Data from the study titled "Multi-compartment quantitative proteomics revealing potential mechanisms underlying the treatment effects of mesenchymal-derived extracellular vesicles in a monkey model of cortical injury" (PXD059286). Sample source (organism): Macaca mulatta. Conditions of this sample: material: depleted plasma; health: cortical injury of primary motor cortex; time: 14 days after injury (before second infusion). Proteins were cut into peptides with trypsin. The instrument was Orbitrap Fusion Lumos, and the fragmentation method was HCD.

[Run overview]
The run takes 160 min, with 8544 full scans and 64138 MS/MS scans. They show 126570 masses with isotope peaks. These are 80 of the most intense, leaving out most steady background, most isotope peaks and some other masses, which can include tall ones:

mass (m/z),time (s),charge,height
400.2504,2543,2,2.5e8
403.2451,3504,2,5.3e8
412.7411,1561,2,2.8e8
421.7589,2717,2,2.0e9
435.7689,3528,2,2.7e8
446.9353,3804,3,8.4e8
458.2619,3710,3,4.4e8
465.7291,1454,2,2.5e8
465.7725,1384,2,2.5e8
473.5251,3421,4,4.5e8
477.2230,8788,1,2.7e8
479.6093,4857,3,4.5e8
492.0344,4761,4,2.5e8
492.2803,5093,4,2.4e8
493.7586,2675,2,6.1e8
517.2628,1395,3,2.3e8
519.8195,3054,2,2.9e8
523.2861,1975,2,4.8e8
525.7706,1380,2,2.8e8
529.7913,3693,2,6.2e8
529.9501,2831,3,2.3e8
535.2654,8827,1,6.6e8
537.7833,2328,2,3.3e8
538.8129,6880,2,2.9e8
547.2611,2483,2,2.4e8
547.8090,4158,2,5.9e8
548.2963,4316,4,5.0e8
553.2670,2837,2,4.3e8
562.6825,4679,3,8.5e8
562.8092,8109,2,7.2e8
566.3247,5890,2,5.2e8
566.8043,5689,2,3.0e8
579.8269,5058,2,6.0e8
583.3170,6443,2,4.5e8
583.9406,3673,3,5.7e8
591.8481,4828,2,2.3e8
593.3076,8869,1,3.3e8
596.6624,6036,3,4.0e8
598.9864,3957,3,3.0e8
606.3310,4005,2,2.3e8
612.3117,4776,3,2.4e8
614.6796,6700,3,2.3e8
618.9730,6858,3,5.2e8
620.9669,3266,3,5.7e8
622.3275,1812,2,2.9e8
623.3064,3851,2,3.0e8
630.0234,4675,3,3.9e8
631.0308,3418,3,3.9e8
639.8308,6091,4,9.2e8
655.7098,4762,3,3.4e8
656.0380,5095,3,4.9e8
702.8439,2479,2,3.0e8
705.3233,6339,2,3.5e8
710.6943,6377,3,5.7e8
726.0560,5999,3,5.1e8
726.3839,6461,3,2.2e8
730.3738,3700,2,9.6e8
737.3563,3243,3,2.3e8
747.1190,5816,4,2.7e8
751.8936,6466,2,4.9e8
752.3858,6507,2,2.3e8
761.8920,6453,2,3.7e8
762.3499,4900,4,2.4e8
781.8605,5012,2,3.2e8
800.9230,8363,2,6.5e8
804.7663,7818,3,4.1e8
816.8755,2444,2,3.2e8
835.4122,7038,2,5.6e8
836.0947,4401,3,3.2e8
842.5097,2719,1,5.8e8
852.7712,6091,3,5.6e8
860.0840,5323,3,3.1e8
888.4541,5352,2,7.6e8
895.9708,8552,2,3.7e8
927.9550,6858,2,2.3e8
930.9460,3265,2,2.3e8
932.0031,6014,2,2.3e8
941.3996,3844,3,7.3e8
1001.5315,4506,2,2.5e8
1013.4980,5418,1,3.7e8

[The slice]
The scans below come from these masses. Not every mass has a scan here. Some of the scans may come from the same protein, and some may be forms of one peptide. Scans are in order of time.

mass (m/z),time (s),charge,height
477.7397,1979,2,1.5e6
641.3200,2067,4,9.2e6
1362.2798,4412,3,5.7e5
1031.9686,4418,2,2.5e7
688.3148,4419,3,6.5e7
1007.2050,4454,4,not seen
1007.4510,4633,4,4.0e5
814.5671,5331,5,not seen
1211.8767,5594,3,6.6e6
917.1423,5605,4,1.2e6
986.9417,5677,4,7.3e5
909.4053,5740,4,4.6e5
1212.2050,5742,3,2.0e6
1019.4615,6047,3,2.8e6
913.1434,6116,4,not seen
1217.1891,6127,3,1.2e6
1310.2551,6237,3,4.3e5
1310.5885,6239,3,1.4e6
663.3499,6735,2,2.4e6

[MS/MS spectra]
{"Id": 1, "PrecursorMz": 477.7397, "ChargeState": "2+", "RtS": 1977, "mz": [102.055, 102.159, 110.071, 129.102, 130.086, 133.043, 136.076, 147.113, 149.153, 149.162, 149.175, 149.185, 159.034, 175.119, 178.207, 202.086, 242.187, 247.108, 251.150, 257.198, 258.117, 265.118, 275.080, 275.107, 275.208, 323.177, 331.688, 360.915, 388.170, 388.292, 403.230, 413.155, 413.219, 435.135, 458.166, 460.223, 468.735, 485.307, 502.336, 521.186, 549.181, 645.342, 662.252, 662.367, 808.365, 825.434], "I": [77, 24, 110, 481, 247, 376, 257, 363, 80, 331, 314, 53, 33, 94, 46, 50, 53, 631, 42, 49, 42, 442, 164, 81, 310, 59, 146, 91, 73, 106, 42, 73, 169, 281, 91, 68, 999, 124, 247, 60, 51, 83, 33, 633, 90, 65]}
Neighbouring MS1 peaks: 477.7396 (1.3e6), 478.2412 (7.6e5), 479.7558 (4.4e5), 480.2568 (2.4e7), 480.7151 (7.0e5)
Fragment annotation: 147.113 (y1 +K); 275.208 (y2 +K); 388.292 (y3 +L); 502.336 (y4 +N); 662.367 (y5 +C[Carbamidomethyl]); 331.688 (y5^2); 825.434 (y6 +Y); 413.219 (y6^2); 808.365 (b6); 129.102 (y1-H2O); 130.086 (y1-NH3); 257.198 (y2-H2O); 485.307 (y4-NH3); 645.342 (y5-NH3); 323.177 (y5-NH3^2); 275.107 (b2-H2O); 435.135 (b3-H2O); 549.181 (b4-H2O); 102.055 (a1); 265.118 (a2); 468.735 (precursor-H2O^2); 242.187 (int. LK); 275.080 (int. C[Carbamidomethyl]N); 133.043 (immonium C(cam)); 136.076 (immonium Y)
Putative IDs:
1) EYC[Carbamidomethyl]NLKK [99%]
Protein: Plasminogen (PLG, P12545)

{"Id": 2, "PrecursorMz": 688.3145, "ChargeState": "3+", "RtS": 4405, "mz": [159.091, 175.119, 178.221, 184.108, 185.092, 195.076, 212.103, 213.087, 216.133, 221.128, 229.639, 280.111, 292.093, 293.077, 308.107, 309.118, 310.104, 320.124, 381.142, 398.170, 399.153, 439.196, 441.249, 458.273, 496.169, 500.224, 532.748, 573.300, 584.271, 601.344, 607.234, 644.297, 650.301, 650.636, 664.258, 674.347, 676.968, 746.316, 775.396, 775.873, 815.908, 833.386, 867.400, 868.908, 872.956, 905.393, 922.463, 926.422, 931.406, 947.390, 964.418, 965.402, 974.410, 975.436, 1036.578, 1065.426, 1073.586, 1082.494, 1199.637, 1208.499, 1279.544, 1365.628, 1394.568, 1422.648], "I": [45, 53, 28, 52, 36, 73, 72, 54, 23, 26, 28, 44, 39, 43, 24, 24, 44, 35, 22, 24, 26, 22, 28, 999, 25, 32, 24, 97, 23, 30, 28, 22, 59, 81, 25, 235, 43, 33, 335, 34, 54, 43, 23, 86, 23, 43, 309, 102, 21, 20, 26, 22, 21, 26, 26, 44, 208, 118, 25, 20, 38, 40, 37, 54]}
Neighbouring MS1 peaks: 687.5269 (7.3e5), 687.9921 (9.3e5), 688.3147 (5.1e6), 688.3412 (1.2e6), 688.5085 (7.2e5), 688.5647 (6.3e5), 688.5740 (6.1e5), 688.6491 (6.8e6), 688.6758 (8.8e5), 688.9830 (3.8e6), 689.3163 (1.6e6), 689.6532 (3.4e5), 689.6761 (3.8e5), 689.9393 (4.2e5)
Fragment annotation: 175.119 (y1 +R); 458.273 (y4 +PSV); 229.639 (y4^2); 573.300 (y5 +D); 674.347 (y6 +T); 775.396 (y7 +T); 922.463 (y8 +F); 1082.494 (y9 +C[Carbamidomethyl]); 1365.628 (y11 +PW); 1422.648 (y12 +G); 775.873 (y13^2 +K); 833.386 (y14^2 +D); 868.908 (y15^2 +A); 926.422 (y16^2 +D); 650.301 (y17^3 +P); 212.103 (b2 +NP); 398.170 (b4 +DA); 441.249 (y4-NH3); 221.128 (y4-NH3^2); 532.748 (y9-H2O^2); 195.076 (b2-NH3); 309.118 (b3-H2O); 310.104 (b3-NH3); 381.142 (b4-NH3); 496.169 (b5-NH3); 964.418 (b9-NH3); 184.108 (a2); 185.092 (int. PS); 213.087 (int. PD); 280.111 (int. C[Carbamidomethyl]F-CO); 308.107 (int. C[Carbamidomethyl]F); 399.153 (int. PDAD); 584.271 (int. PDADKG); 159.091 (immonium W); 650.636 (y17^3+i)
Putative IDs:
1) NPDADKGPWC[Carbamidomethyl]FTTDPSVR [99%]
Protein: Plasminogen (PLG, P12545)

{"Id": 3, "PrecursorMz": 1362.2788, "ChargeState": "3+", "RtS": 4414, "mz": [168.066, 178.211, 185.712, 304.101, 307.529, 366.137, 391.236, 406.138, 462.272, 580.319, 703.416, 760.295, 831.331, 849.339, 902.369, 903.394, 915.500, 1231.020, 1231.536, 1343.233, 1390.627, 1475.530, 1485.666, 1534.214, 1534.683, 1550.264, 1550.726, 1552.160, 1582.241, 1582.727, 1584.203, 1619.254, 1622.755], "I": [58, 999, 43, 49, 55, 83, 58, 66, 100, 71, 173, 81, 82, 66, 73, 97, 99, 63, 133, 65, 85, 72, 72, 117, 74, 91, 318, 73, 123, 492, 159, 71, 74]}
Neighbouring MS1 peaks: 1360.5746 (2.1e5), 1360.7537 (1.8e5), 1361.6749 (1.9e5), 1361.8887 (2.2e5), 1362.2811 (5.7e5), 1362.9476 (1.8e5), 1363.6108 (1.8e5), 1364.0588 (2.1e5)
Fragment annotation: 580.319 (y5); 1390.627 (y12); 1231.020 (y22^2); 406.138 (b4); 849.339 (b9); 760.295 (b8-H2O); 831.331 (b9-H2O); 902.369 (b10-H2O)
Putative IDs:
1) C[Carbamidomethyl]SGTEGSVAAPPPVAQLPDAETPSEEDC[Carbamidomethyl]M[Oxidation]FGNGKGYRGK picked at isotope +2 [55%]
2) none of these [45%]
Protein: Plasminogen (PLG, P12545), if the peptide is right

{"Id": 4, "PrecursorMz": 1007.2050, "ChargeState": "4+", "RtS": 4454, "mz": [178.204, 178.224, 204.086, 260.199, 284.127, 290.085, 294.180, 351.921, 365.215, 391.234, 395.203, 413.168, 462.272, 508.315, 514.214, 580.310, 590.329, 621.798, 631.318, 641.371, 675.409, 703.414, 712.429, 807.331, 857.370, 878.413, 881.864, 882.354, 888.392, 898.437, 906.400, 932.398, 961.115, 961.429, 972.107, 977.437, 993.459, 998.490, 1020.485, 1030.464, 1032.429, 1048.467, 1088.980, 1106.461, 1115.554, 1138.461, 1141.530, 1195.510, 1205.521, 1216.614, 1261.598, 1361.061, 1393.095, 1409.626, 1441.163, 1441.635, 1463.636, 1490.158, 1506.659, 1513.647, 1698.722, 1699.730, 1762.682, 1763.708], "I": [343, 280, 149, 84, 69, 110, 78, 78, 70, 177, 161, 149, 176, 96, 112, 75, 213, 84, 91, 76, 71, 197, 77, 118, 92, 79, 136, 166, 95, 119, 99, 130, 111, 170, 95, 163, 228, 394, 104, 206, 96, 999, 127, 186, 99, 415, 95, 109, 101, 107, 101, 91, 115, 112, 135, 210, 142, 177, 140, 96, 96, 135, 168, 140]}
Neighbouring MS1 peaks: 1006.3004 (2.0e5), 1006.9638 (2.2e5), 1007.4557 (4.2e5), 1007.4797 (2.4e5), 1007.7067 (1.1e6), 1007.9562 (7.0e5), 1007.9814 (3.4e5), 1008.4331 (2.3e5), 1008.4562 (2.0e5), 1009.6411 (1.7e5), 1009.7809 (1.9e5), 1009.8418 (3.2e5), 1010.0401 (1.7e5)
Fragment annotation: 395.203 (y3 +GYR); 580.310 (y5 +GK); 898.437 (y8 +FGN); 1205.521 (y10 +C[Carbamidomethyl]M[Oxidation]); 1762.682 (y15); 881.864 (y15^2); 932.398 (y16^2 +T); 1032.429 (y18^2 +AE); 1138.461 (y20^2 +PD); 1441.163 (y26^2); 961.115 (y26^3); 993.459 (y27^3 +P); 807.331 (b8); 906.400 (b9 +V); 977.437 (b10 +A); 1048.467 (b11 +A); 621.798 (b13^2 +PP); 1141.530 (y10-CH4SO); 1698.722 (y15-CH4SO); 1106.461 (y20-CH4SO^2); 888.392 (b9-H2O); 1030.464 (b11-H2O); 1020.485 (a11); 284.127 (int. PDA); 294.180 (int. PPV); 391.234 (int. PPPV); 413.168 (int. PDAE); 462.272 (int. PPPVA); 514.214 (int. PDAET); 590.329 (int. PPPVAQ); 1699.730 (y15-CH4SO+i)
Putative IDs:
1) KC[Carbamidomethyl]SGTEGSVAAPPPVAQLPDAETPSEEDC[Carbamidomethyl]M[Oxidation]FGNGKGYR [90%]
Protein: Plasminogen (PLG, P12545)

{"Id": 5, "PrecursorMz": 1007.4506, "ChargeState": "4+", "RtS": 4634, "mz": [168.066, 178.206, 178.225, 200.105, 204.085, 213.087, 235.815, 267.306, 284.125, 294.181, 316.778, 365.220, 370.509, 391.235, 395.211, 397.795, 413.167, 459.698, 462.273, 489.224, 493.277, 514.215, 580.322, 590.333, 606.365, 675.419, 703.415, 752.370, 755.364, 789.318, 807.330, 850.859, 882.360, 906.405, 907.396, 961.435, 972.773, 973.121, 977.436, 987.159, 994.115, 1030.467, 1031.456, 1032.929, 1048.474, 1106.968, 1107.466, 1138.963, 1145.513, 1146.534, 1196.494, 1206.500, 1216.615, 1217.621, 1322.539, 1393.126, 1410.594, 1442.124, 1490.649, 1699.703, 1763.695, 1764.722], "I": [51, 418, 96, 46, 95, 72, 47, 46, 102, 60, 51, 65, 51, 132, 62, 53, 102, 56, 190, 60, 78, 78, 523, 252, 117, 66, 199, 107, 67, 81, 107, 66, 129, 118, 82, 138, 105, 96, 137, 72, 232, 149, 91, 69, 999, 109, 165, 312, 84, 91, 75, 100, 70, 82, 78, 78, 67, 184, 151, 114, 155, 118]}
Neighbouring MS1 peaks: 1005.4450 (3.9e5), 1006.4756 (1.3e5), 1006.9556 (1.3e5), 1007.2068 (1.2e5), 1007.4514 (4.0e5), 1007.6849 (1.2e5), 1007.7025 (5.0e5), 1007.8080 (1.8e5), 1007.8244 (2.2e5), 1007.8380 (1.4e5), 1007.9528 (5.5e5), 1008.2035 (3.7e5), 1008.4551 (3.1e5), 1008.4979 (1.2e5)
Compared with scan 4, this peptide measures about 0.98 Da heavier. Shared peaks include that scan's b8, b9, b10, b11, y3 and y5. Shifted by that mass, divided by the ion's charge: scan 4's y10 to 1206.500, y15 to 1763.695, y15^2 to 882.360, y18^2 to 1032.929, y20^2 to 1138.963.
Fragment annotation: 395.211 (y3 +GYR); 580.322 (y5 +GK); 752.370 (y7 +GN[Deamidated]); 1206.500 (y10 +C[Carbamidomethyl]M[Oxidation]F); 1763.695 (y15); 882.360 (y15^2); 1032.929 (y18^2 +AET); 1138.963 (y20^2 +PD); 1393.126 (y25^2); 961.435 (y26^3 +P); 807.330 (b8); 906.405 (b9 +V); 977.436 (b10 +A); 489.224 (b10^2); 1048.474 (b11 +A); 1145.513 (b12 +P); 755.364 (b16^2); 1699.703 (y15-CH4SO); 1106.968 (y20-CH4SO^2); 789.318 (b8-H2O); 1030.467 (b11-H2O); 1031.456 (b11-NH3); 200.105 (int. AQ); 213.087 (int. PD); 284.125 (int. PDA); 294.181 (int. PPV); 365.220 (int. PPVA); 391.235 (int. PPPV); 413.167 (int. PDAE); 462.273 (int. PPPVA); 493.277 (int. PPVAQ); 514.215 (int. PDAET); 590.333 (int. PPPVAQ); 606.365 (int. PPVAQL); 1107.466 (y20-CH4SO^2+i)
Putative IDs:
1) KC[Carbamidomethyl]SGTEGSVAAPPPVAQLPDAETPSEEDC[Carbamidomethyl]M[Oxidation]FGN[Deamidated]GKGYR [90%]
Protein: Plasminogen (PLG, P12545)

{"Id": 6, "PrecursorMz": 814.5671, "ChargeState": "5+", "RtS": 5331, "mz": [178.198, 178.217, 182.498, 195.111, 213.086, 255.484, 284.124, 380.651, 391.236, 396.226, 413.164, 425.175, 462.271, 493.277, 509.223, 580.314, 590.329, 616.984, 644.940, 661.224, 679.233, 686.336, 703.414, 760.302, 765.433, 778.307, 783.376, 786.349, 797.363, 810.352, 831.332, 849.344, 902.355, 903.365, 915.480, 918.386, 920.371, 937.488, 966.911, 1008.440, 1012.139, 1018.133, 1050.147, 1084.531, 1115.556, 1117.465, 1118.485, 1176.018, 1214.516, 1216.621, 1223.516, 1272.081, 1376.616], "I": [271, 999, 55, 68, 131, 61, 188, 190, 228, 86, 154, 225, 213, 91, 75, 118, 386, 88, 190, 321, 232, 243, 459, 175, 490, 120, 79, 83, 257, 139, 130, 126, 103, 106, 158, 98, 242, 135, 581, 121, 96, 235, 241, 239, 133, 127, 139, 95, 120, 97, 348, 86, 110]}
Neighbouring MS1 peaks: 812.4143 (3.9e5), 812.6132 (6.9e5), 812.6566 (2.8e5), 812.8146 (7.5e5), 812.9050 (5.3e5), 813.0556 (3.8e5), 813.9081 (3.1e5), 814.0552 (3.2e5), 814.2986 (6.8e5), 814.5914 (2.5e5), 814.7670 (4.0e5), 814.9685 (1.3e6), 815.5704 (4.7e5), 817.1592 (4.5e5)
Fragment annotation: 580.314 (y5); 765.433 (y7 +GK); 937.488 (y9 +GN[Deamidated]); 810.352 (y14^2); 918.386 (y16^2 +SE); 966.911 (y17^2 +P); 644.940 (y17^3); 1117.465 (y20^2 +AET); 1223.516 (y22^2 +PD); 1050.147 (y29^3); 679.233 (b7); 778.307 (b8 +V); 849.344 (b9 +A); 920.371 (b10 +A); 1008.440 (y18-H2O^2); 1214.516 (y22-H2O^2); 661.224 (b7-H2O); 760.302 (b8-H2O); 831.332 (b9-H2O); 902.355 (b10-H2O); 195.111 (int. PP); 213.086 (int. PD); 284.124 (int. PDA); 391.236 (int. PPPV); 396.226 (int. PVAQ); 413.164 (int. PDAE); 462.271 (int. PPPVA); 493.277 (int. PPVAQ); 590.329 (int. PPPVAQ); 903.365 (b10-H2O+i)
Putative IDs:
1) C[Carbamidomethyl]SGTEGSVAAPPPVAQLPDAETPSEEDC[Carbamidomethyl]MFGN[Deamidated]GKGYRGK picked at isotope +1 [90%]
Protein: Plasminogen (PLG, P12545)

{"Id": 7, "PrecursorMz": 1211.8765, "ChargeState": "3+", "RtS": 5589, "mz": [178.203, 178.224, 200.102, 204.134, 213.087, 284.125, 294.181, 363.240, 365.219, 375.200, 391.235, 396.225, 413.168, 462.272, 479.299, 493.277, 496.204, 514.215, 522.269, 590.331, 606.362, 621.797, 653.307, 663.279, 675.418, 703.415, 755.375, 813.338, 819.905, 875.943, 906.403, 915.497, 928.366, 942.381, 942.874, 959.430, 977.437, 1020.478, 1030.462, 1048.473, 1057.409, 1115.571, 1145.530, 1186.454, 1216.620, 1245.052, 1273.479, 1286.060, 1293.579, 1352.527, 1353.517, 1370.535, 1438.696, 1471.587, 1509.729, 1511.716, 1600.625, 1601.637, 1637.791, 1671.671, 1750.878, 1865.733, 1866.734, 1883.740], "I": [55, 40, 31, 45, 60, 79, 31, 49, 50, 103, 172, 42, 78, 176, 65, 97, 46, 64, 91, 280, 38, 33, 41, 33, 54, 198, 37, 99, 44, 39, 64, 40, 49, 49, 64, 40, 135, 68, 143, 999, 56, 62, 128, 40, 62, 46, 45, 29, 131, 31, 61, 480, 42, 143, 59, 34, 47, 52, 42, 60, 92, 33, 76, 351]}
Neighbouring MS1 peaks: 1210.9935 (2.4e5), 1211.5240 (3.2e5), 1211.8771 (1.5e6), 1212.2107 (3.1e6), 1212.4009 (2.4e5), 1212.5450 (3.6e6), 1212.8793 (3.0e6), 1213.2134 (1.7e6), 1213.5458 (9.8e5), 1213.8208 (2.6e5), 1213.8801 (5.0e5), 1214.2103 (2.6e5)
Compared with scan 4, the neutral mass is about 392.18 Da lighter. Shared peaks include that scan's b9, b10, b11 and b13^2. Moved by the same mass, divided by the ion's charge: scan 4's y10 to 813.338 (y7 here), y20^2 to 942.381 (y17^2 here), y26^2 to 1245.052 (y23^2 here).
Fragment annotation: 204.134 (y2 +GK); 375.200 (y4 +GN); 522.269 (y5 +F); 653.307 (y6 +M); 813.338 (y7 +C[Carbamidomethyl]); 928.366 (y8 +D); 1057.409 (y9 +E); 1186.454 (y10 +E); 1273.479 (y11 +S); 1370.535 (y12 +P); 1471.587 (y13 +T); 1600.625 (y14 +E); 1671.671 (y15 +A); 1883.740 (y17 +PD); 942.381 (y17^2); 1245.052 (y23^2); 1293.579 (y24^2 +P); 663.279 (b6); 906.403 (b9 +GSV); 977.437 (b10 +A); 1048.473 (b11 +A); 1145.530 (b12 +P); 621.797 (b13^2 +P); 1438.696 (b15 +PV); 1509.729 (b16 +A); 755.375 (b16^2); 1637.791 (b17 +Q); 1750.878 (b18 +L); 875.943 (b18^2); 1352.527 (y12-H2O); 1353.517 (y12-NH3); 1865.733 (y17-H2O); 1866.734 (y17-NH3); 959.430 (b10-H2O); 1030.462 (b11-H2O); 1020.478 (a11); 200.102 (int. AQ); 213.087 (int. PD); 284.125 (int. PDA); 294.181 (int. PPV); 365.219 (int. PPVA); 391.235 (int. PPPV); 396.225 (int. PVAQ); 413.168 (int. PDAE); 462.272 (int. PPPVA); 493.277 (int. PPVAQ); 514.215 (int. PDAET); 590.331 (int. PPPVAQ); 606.362 (int. PPVAQL); 942.874 (y17^2+i); 1601.637 (y14+i)
Putative IDs:
1) KC[Carbamidomethyl]SGTEGSVAAPPPVAQLPDAETPSEEDC[Carbamidomethyl]MFGNGK [99%]
Protein: Plasminogen (PLG, P12545)

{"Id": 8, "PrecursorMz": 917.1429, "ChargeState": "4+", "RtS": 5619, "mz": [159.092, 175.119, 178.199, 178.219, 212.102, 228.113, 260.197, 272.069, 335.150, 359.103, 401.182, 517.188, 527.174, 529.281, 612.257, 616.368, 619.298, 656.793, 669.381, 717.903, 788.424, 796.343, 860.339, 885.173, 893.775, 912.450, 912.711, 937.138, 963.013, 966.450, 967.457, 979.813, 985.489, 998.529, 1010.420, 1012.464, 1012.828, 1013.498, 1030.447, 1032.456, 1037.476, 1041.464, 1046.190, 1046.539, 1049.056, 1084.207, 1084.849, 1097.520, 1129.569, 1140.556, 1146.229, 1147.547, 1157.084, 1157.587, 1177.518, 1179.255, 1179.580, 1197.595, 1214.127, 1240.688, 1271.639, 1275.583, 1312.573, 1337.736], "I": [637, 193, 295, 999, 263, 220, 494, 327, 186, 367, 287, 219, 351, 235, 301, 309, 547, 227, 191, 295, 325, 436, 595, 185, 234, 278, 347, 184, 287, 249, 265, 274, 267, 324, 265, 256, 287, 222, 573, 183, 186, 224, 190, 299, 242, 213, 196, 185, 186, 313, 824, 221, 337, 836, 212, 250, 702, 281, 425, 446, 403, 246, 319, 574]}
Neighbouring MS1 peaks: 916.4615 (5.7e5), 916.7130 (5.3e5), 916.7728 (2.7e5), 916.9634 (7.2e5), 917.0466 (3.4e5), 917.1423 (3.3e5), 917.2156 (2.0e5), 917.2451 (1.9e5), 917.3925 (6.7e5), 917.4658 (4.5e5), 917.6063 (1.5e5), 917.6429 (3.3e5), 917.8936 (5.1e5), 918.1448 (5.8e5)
Fragment annotation: 175.119 (y1 +R); 335.150 (y2 +C[Carbamidomethyl]); 612.257 (y4 +NY); 860.339 (y6 +TM[Oxidation]); 1030.447 (y8 +GL); 1312.573 (y11 +PNA); 656.793 (y11^2); 272.069 (b2 +C[Carbamidomethyl]Q[Ammonia-loss]); 359.103 (b3 +S); 796.343 (y6-CH4SO); 966.450 (y8-CH4SO); 527.174 (b4-H2O); 159.092 (immonium W); 967.457 (y8-CH4SO+i)
Putative IDs:
1) C[Carbamidomethyl]Q[Ammonia-loss]SWSSMTPHWHEKTPENFPNAGLTM[Oxidation]NYC[Carbamidomethyl]R [40%]
2) none of these [60%]
Protein: Plasminogen (PLG, P12545), if the peptide is right

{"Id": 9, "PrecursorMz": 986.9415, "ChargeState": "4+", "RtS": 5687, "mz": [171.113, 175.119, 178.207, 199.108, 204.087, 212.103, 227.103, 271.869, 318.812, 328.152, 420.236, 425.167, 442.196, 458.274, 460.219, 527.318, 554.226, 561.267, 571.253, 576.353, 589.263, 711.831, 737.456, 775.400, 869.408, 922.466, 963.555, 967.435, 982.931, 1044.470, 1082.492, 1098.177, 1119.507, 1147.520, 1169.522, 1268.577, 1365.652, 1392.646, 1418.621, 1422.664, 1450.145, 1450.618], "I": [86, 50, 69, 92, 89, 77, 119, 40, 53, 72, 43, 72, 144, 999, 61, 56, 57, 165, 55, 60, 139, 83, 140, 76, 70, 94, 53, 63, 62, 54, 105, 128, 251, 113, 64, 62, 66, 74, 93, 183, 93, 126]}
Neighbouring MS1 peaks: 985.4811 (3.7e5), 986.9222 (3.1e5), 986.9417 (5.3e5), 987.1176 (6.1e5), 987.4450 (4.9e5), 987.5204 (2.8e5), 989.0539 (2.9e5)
Against scan 2, this peptide measures about 1881.82 Da heavier. The peaks in common include that scan's y1, y4, y7, y8, y9 and y12.
Fragment annotation: 175.119 (y1 +R); 458.274 (y4 +PSV); 775.400 (y7 +TTD); 922.466 (y8 +F); 1082.492 (y9 +C[Carbamidomethyl]); 1268.577 (y10 +W); 1422.664 (y12 +GP); 711.831 (y12^2); 1119.507 (y29^3); 199.108 (b2 +TP); 328.152 (b3 +E); 442.196 (b4 +N); 589.263 (b5 +F); 425.167 (b4-NH3); 571.253 (b5-H2O); 171.113 (a2); 561.267 (a5); 212.103 (int. PN); 227.103 (int. PE)
Putative IDs:
1) TPENFPNAGLTM[Oxidation]NYC[Carbamidomethyl]RNPDADKGPWC[Carbamidomethyl]FTTDPSVR [90%]
Protein: Plasminogen (PLG, P12545)

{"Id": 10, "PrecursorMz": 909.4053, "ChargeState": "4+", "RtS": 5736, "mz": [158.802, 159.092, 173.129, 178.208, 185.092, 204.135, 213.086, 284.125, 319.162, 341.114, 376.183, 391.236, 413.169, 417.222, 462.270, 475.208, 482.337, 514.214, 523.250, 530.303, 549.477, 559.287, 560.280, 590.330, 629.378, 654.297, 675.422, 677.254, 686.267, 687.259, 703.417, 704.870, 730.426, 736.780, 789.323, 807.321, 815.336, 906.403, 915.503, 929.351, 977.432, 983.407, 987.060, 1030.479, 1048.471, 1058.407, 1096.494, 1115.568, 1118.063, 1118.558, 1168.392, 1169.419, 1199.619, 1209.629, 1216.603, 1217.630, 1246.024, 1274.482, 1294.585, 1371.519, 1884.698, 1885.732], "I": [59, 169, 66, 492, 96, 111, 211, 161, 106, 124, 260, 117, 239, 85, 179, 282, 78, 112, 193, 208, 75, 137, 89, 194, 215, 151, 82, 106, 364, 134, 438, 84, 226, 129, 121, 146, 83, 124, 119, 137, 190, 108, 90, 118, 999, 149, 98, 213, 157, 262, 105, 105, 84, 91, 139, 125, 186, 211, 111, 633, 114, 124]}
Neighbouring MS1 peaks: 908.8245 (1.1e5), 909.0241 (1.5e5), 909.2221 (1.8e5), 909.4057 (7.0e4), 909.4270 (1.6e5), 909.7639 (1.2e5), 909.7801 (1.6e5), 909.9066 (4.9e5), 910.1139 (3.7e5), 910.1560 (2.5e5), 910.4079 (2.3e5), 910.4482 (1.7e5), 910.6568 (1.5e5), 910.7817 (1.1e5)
Compared with scan 7, this peptide measures about 0.98 Da heavier. Recurring here: that scan's b9, b10, b11 and y2. Shifted by that mass: that scan's y4 to 376.183, y5 to 523.250, y6 to 654.297, y8 to 929.351, y9 to 1058.407.
Fragment annotation: 204.135 (y2 +GK); 319.162 (y3 +N[Deamidated]); 376.183 (y4 +G); 523.250 (y5 +F); 654.297 (y6 +M); 929.351 (y8 +DC[Carbamidomethyl]); 1058.407 (y9 +E); 1274.482 (y11 +SE); 1371.519 (y12 +P); 686.267 (y12^2); 736.780 (y13^2 +T); 1884.698 (y17); 807.321 (b8); 906.403 (b9 +V); 977.432 (b10 +A); 1048.471 (b11 +A); 1169.419 (y10-H2O); 677.254 (y12-H2O^2); 789.323 (b8-H2O); 1030.479 (b11-H2O); 185.092 (int. PS); 213.086 (int. PD); 284.125 (int. PDA); 391.236 (int. PPPV); 413.169 (int. PDAE); 462.270 (int. PPPVA); 514.214 (int. PDAET); 590.330 (int. PPPVAQ)
Putative IDs:
1) KC[Carbamidomethyl]SGTEGSVAAPPPVAQLPDAETPSEEDC[Carbamidomethyl]MFGN[Deamidated]GK [90%]
Protein: Plasminogen (PLG, P12545)

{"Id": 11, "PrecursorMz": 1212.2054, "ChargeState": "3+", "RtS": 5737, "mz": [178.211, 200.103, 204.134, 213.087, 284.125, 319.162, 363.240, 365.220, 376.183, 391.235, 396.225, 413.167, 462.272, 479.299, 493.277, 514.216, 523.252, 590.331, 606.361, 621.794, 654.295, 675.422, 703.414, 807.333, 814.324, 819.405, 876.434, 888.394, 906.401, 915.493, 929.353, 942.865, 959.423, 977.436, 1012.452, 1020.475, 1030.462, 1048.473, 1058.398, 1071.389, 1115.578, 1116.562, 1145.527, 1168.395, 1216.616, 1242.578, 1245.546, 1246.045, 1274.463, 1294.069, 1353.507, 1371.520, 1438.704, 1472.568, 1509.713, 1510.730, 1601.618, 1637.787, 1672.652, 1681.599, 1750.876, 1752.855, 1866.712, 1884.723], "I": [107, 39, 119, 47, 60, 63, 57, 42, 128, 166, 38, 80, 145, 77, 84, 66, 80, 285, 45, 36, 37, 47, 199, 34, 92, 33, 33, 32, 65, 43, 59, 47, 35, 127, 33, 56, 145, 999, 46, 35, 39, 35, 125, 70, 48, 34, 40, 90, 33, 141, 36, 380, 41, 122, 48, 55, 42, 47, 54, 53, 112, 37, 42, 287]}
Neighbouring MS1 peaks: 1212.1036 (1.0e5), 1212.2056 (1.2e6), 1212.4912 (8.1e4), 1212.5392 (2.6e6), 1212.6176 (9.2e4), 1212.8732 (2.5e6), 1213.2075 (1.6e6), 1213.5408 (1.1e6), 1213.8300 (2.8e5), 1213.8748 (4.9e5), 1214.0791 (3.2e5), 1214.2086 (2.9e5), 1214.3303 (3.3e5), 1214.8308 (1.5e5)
The same neutral mass as scan 10, in a different charge state and at about the same time. Shared peaks include scan 10's y4, y5, y6, y8, y9, y11, y12 and y17.
Fragment annotation: 204.134 (y2 +GK); 319.162 (y3 +N[Deamidated]); 376.183 (y4 +G); 523.252 (y5 +F); 654.295 (y6 +M); 814.324 (y7 +C[Carbamidomethyl]); 929.353 (y8 +D); 1058.398 (y9 +E); 1274.463 (y11 +SE); 1371.520 (y12 +P); 1472.568 (y13 +T); 1601.618 (y14 +E); 1672.652 (y15 +A); 1884.723 (y17 +PD); 942.865 (y17^2); 1245.546 (y23^2); 1294.069 (y24^2 +P); 807.333 (b8); 906.401 (b9 +V); 977.436 (b10 +A); 1048.473 (b11 +A); 1145.527 (b12 +P); 1242.578 (b13 +P); 621.794 (b13^2); 1438.704 (b15 +PV); 1637.787 (b17 +AQ); 819.405 (b17^2); 1750.876 (b18 +L); 1353.507 (y12-H2O); 1866.712 (y17-H2O); 888.394 (b9-H2O); 959.423 (b10-H2O); 1030.462 (b11-H2O); 1020.475 (a11); 200.103 (int. AQ); 213.087 (int. PD); 284.125 (int. PDA); 365.220 (int. PPVA); 391.235 (int. PPPV); 396.225 (int. PVAQ); 413.167 (int. PDAE); 462.272 (int. PPPVA); 493.277 (int. PPVAQ); 514.216 (int. PDAET); 590.331 (int. PPPVAQ); 606.361 (int. PPVAQL); 1246.045 (y23^2+i)
Putative IDs:
1) KC[Carbamidomethyl]SGTEGSVAAPPPVAQLPDAETPSEEDC[Carbamidomethyl]MFGN[Deamidated]GK [99%]
Protein: Plasminogen (PLG, P12545)

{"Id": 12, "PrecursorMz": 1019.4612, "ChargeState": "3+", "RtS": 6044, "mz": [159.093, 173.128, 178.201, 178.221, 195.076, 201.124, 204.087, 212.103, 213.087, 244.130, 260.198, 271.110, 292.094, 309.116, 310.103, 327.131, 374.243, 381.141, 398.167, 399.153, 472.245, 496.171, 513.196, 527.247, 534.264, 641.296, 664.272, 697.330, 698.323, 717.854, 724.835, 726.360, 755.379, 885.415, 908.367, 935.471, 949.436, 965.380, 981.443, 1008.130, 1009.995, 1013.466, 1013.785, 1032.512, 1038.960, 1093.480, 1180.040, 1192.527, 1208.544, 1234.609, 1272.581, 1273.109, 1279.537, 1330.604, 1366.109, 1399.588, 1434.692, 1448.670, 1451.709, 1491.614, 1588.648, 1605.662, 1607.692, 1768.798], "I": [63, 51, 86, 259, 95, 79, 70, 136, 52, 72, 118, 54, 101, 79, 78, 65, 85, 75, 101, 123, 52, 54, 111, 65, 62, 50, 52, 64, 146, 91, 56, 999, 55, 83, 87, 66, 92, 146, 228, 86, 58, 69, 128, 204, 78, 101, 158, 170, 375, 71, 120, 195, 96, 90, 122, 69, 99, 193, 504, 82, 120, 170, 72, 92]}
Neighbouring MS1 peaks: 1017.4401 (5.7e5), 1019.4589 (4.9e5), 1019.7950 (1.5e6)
Compared with scan 2, this peptide measures about 993.44 Da heavier. Recurring here: that scan's b2 and b4. Moved by the same mass, divided by the ion's charge: that scan's y4 to 1451.709 (y11 here), y4^2 to 726.360 (y11^2 here), y13^2 to 1272.581 (y20^2 here).
Fragment annotation: 260.198 (y2 +LK); 374.243 (y3 +N); 534.264 (y4 +C[Carbamidomethyl]); 697.330 (y5 +Y); 1451.709 (y11); 726.360 (y11^2); 1180.040 (y18^2); 1208.544 (y19^2 +G); 1272.581 (y20^2 +K); 212.103 (b2 +NP); 327.131 (b3 +D); 398.167 (b4 +A); 513.196 (b5 +D); 641.296 (b6 +K); 698.323 (b7 +G); 981.443 (b9 +PW); 1605.662 (b14); 1434.692 (y11-NH3); 717.854 (y11-NH3^2); 949.436 (y15-H2O^2); 195.076 (b2-NH3); 309.116 (b3-H2O); 310.103 (b3-NH3); 381.141 (b4-NH3); 496.171 (b5-NH3); 1588.648 (b14-NH3); 1013.466 (precursor-H2O^3); 1013.785 (precursor-NH3^3); 213.087 (int. PD); 244.130 (int. DK); 399.153 (int. PDAD); 527.247 (int. PDADK); 755.379 (int. PSVRWE); 159.093 (immonium W)
Putative IDs:
1) NPDADKGPWC[Carbamidomethyl]FTTDPSVRWEYC[Carbamidomethyl]NLK [99%]
Protein: Plasminogen (PLG, P12545)

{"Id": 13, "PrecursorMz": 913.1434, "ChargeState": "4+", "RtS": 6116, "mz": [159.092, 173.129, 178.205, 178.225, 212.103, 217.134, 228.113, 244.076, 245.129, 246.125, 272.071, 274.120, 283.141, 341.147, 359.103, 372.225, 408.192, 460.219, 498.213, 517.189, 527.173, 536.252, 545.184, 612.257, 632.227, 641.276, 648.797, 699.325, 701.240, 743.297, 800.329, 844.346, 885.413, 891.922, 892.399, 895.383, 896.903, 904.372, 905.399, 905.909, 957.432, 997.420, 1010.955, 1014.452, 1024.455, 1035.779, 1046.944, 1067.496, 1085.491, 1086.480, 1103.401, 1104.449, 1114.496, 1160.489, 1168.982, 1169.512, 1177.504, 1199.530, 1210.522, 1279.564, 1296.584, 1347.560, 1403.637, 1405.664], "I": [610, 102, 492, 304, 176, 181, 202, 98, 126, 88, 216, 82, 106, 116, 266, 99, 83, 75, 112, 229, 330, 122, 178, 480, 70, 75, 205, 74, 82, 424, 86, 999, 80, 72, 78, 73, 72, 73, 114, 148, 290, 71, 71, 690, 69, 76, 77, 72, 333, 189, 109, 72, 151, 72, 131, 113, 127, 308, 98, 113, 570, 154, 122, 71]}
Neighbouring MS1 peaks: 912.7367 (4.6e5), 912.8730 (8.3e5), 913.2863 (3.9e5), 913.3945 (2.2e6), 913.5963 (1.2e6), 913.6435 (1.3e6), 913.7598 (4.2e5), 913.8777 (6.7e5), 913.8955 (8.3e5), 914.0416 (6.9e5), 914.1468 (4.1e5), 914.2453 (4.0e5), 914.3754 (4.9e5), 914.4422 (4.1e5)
Fragment annotation: 498.213 (y3 +YC[Carbamidomethyl]R); 612.257 (y4 +N); 743.297 (y5 +M); 844.346 (y6 +T); 957.432 (y7 +L); 1014.452 (y8 +G); 1085.491 (y9 +A); 1199.530 (y10 +N); 1296.584 (y11 +P); 648.797 (y11^2); 892.399 (y15^2); 272.071 (b2 +C[Carbamidomethyl]Q[Ammonia-loss]); 359.103 (b3 +S); 545.184 (b4 +W); 1046.944 (b17^2); 1177.504 (b19^2 +NF); 997.420 (y8-NH3); 1279.564 (y11-NH3); 527.173 (b4-H2O); 701.240 (b6-H2O); 1168.982 (b19-NH3^2); 244.076 (a2); 517.189 (a4); 212.103 (int. PN); 217.134 (int. FP-CO); 245.129 (int. FP); 246.125 (int. SW-CO); 274.120 (int. SW); 283.141 (int. PNA); 341.147 (int. PEN); 159.092 (immonium W)
Putative IDs:
1) C[Carbamidomethyl]Q[Ammonia-loss]SWSSMTPHWHEKTPENFPNAGLTMNYC[Carbamidomethyl]R [40%]
2) none of these [60%]
Protein: Plasminogen (PLG, P12545), if the peptide is right

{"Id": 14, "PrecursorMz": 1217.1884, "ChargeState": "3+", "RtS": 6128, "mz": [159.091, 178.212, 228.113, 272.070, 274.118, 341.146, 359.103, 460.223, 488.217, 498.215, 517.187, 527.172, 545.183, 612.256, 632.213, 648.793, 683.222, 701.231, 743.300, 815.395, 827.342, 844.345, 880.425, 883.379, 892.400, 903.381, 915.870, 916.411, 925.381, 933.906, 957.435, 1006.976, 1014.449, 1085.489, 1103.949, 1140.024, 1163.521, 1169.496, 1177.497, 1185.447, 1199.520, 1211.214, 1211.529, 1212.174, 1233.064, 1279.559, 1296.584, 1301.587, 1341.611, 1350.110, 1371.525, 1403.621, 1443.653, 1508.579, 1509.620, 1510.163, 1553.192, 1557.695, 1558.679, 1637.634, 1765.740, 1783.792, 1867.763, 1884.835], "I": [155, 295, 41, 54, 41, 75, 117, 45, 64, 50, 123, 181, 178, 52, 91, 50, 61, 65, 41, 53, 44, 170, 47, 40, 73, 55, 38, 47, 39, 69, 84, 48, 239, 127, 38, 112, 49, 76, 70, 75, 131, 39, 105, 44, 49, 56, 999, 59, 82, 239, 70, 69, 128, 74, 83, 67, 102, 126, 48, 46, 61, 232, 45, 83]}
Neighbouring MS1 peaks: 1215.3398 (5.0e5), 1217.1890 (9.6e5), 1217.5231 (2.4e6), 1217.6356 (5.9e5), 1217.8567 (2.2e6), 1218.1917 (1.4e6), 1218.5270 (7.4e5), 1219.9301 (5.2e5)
Fragment annotation: 498.215 (y3 +YC[Carbamidomethyl]R); 612.256 (y4 +N); 743.300 (y5 +M); 844.345 (y6 +T); 957.435 (y7 +L); 1014.449 (y8 +G); 1085.489 (y9 +A); 1199.520 (y10 +N); 1296.584 (y11 +P); 648.793 (y11^2); 1443.653 (y12 +F); 1557.695 (y13 +N); 1783.792 (y15 +PE); 892.400 (y15^2); 1884.835 (y16 +T); 1006.976 (y17^2 +K); 1140.024 (y19^2 +HE); 1233.064 (y20^2 +W); 1301.587 (y21^2 +H); 1350.110 (y22^2 +P); 1553.192 (y26^2); 272.070 (b2 +C[Carbamidomethyl]Q[Ammonia-loss]); 359.103 (b3 +S); 545.183 (b4 +W); 632.213 (b5 +S); 1185.447 (b10); 1371.525 (b11 +W); 1508.579 (b12 +H); 1637.634 (b13 +E); 1765.740 (b14 +K); 883.379 (b14^2); 1103.949 (b18^2); 1177.497 (b19^2 +F); 1403.621 (b24^2); 1279.559 (y11-NH3); 1341.611 (y22-NH3^2); 527.172 (b4-H2O); 701.231 (b6-H2O); 925.381 (b15-NH3^2); 517.187 (a4); 1211.529 (precursor-NH3^3); 274.118 (int. SW); 341.146 (int. PEN); 460.223 (int. LTMN); 488.217 (int. PENF); 815.395 (int. PHWHEK); 159.091 (immonium W)
Putative IDs:
1) C[Carbamidomethyl]Q[Ammonia-loss]SWSSMTPHWHEKTPENFPNAGLTMNYC[Carbamidomethyl]R [75%]
2) none of these [25%]
Protein: Plasminogen (PLG, P12545), if the peptide is right

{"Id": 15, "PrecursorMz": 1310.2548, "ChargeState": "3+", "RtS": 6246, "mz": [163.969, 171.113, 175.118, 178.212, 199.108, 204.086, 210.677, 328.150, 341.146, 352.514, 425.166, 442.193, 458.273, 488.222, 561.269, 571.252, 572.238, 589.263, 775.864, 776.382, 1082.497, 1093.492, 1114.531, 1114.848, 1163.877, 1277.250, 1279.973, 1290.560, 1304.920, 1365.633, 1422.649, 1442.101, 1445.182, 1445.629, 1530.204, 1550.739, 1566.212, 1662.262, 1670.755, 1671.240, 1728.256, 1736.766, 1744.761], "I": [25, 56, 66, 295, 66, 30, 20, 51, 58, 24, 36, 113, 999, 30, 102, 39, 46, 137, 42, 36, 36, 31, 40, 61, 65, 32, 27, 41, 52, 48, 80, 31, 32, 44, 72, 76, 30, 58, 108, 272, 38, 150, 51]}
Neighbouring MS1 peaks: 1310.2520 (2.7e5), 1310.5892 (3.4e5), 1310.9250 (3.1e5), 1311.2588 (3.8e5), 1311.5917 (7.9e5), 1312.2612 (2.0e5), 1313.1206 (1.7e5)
Relative to scan 9, the neutral mass is about 15.99 Da lighter. The peaks in common include that scan's b2, b3, b4, b5, y1, y4, y9 and y12.
Fragment annotation: 175.118 (y1 +R); 458.273 (y4 +PSV); 1082.497 (y9); 1365.633 (y11 +PW); 1422.649 (y12 +G); 1550.739 (y13 +K); 1670.755 (y29^2); 199.108 (b2 +TP); 328.150 (b3 +E); 442.193 (b4 +N); 589.263 (b5 +F); 425.166 (b4-NH3); 571.252 (b5-H2O); 572.238 (b5-NH3); 171.113 (a2); 561.269 (a5); 341.146 (int. PEN)
Putative IDs:
1) TPENFPNAGLTMNYC[Carbamidomethyl]RNPDADKGPWC[Carbamidomethyl]FTTDPSVR [90%]
Protein: Plasminogen (PLG, P12545)

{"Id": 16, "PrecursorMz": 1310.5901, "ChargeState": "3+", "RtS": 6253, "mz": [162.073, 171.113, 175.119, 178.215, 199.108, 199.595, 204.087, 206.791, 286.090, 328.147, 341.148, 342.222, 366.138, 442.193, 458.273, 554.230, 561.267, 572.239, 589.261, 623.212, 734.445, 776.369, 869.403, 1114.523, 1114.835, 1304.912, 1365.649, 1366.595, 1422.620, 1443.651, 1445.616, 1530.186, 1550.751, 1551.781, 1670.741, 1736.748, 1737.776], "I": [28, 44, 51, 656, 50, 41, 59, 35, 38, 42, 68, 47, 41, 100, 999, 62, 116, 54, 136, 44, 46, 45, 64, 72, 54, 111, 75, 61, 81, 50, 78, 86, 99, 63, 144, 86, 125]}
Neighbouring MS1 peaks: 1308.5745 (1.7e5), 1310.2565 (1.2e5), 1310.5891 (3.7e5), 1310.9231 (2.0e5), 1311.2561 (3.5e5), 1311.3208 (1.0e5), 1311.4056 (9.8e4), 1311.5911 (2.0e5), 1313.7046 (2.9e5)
Fragment annotation: 175.119 (y1 +R); 458.273 (y4 +PSV); 1365.649 (y11); 1422.620 (y12 +G); 1550.751 (y13 +K); 1670.741 (y29^2); 199.108 (b2 +TP); 328.147 (b3 +E); 442.193 (b4 +N); 589.261 (b5 +F); 572.239 (b5-NH3); 171.113 (a2); 561.267 (a5); 341.148 (int. PEN)
Putative IDs:
1) TPENFPNAGLTMNYC[Carbamidomethyl]RNPDADKGPWC[Carbamidomethyl]FTTDPSVR picked at isotope +1 [90%]
Protein: Plasminogen (PLG, P12545)

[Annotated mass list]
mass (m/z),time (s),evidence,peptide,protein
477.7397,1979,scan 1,EYC[Carbamidomethyl]NLKK,PLG
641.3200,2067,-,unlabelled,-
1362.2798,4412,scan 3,C[Carbamidomethyl]SGTEGSVAAPPPVAQLPDAETPSEEDC[Carbamidomethyl]M[Oxidation]FGNGKGYRGK picked at isotope +2 (uncertain),"PLG, if the peptide is right"
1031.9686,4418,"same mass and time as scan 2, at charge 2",NPDADKGPWC[Carbamidomethyl]FTTDPSVR,PLG
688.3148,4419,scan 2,NPDADKGPWC[Carbamidomethyl]FTTDPSVR,PLG
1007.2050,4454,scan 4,KC[Carbamidomethyl]SGTEGSVAAPPPVAQLPDAETPSEEDC[Carbamidomethyl]M[Oxidation]FGNGKGYR,PLG
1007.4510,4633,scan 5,KC[Carbamidomethyl]SGTEGSVAAPPPVAQLPDAETPSEEDC[Carbamidomethyl]M[Oxidation]FGN[Deamidated]GKGYR,PLG
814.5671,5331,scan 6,C[Carbamidomethyl]SGTEGSVAAPPPVAQLPDAETPSEEDC[Carbamidomethyl]MFGN[Deamidated]GKGYRGK picked at isotope +1,PLG
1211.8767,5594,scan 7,KC[Carbamidomethyl]SGTEGSVAAPPPVAQLPDAETPSEEDC[Carbamidomethyl]MFGNGK,PLG
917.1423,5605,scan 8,C[Carbamidomethyl]Q[Ammonia-loss]SWSSMTPHWHEKTPENFPNAGLTM[Oxidation]NYC[Carbamidomethyl]R (only a guess),"PLG, if the peptide is right"
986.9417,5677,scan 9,TPENFPNAGLTM[Oxidation]NYC[Carbamidomethyl]RNPDADKGPWC[Carbamidomethyl]FTTDPSVR,PLG
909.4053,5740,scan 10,KC[Carbamidomethyl]SGTEGSVAAPPPVAQLPDAETPSEEDC[Carbamidomethyl]MFGN[Deamidated]GK,PLG
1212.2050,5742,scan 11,KC[Carbamidomethyl]SGTEGSVAAPPPVAQLPDAETPSEEDC[Carbamidomethyl]MFGN[Deamidated]GK,PLG
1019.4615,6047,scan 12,NPDADKGPWC[Carbamidomethyl]FTTDPSVRWEYC[Carbamidomethyl]NLK,PLG
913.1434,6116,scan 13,C[Carbamidomethyl]Q[Ammonia-loss]SWSSMTPHWHEKTPENFPNAGLTMNYC[Carbamidomethyl]R (only a guess),"PLG, if the peptide is right"
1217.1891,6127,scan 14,C[Carbamidomethyl]Q[Ammonia-loss]SWSSMTPHWHEKTPENFPNAGLTMNYC[Carbamidomethyl]R (uncertain),"PLG, if the peptide is right"
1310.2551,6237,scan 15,TPENFPNAGLTMNYC[Carbamidomethyl]RNPDADKGPWC[Carbamidomethyl]FTTDPSVR,PLG
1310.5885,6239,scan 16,TPENFPNAGLTMNYC[Carbamidomethyl]RNPDADKGPWC[Carbamidomethyl]FTTDPSVR picked at isotope +1,PLG
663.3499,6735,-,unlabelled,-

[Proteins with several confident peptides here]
- Scans 1, 2, 4, 5, 6, 7, 9, 10, 11, 12, 15 and 16: 7 peptides of Plasminogen (PLG, P12545). These scans cover residues 412-492 of its 810 residues. Scans 3, 8, 13 and 14 may belong here too.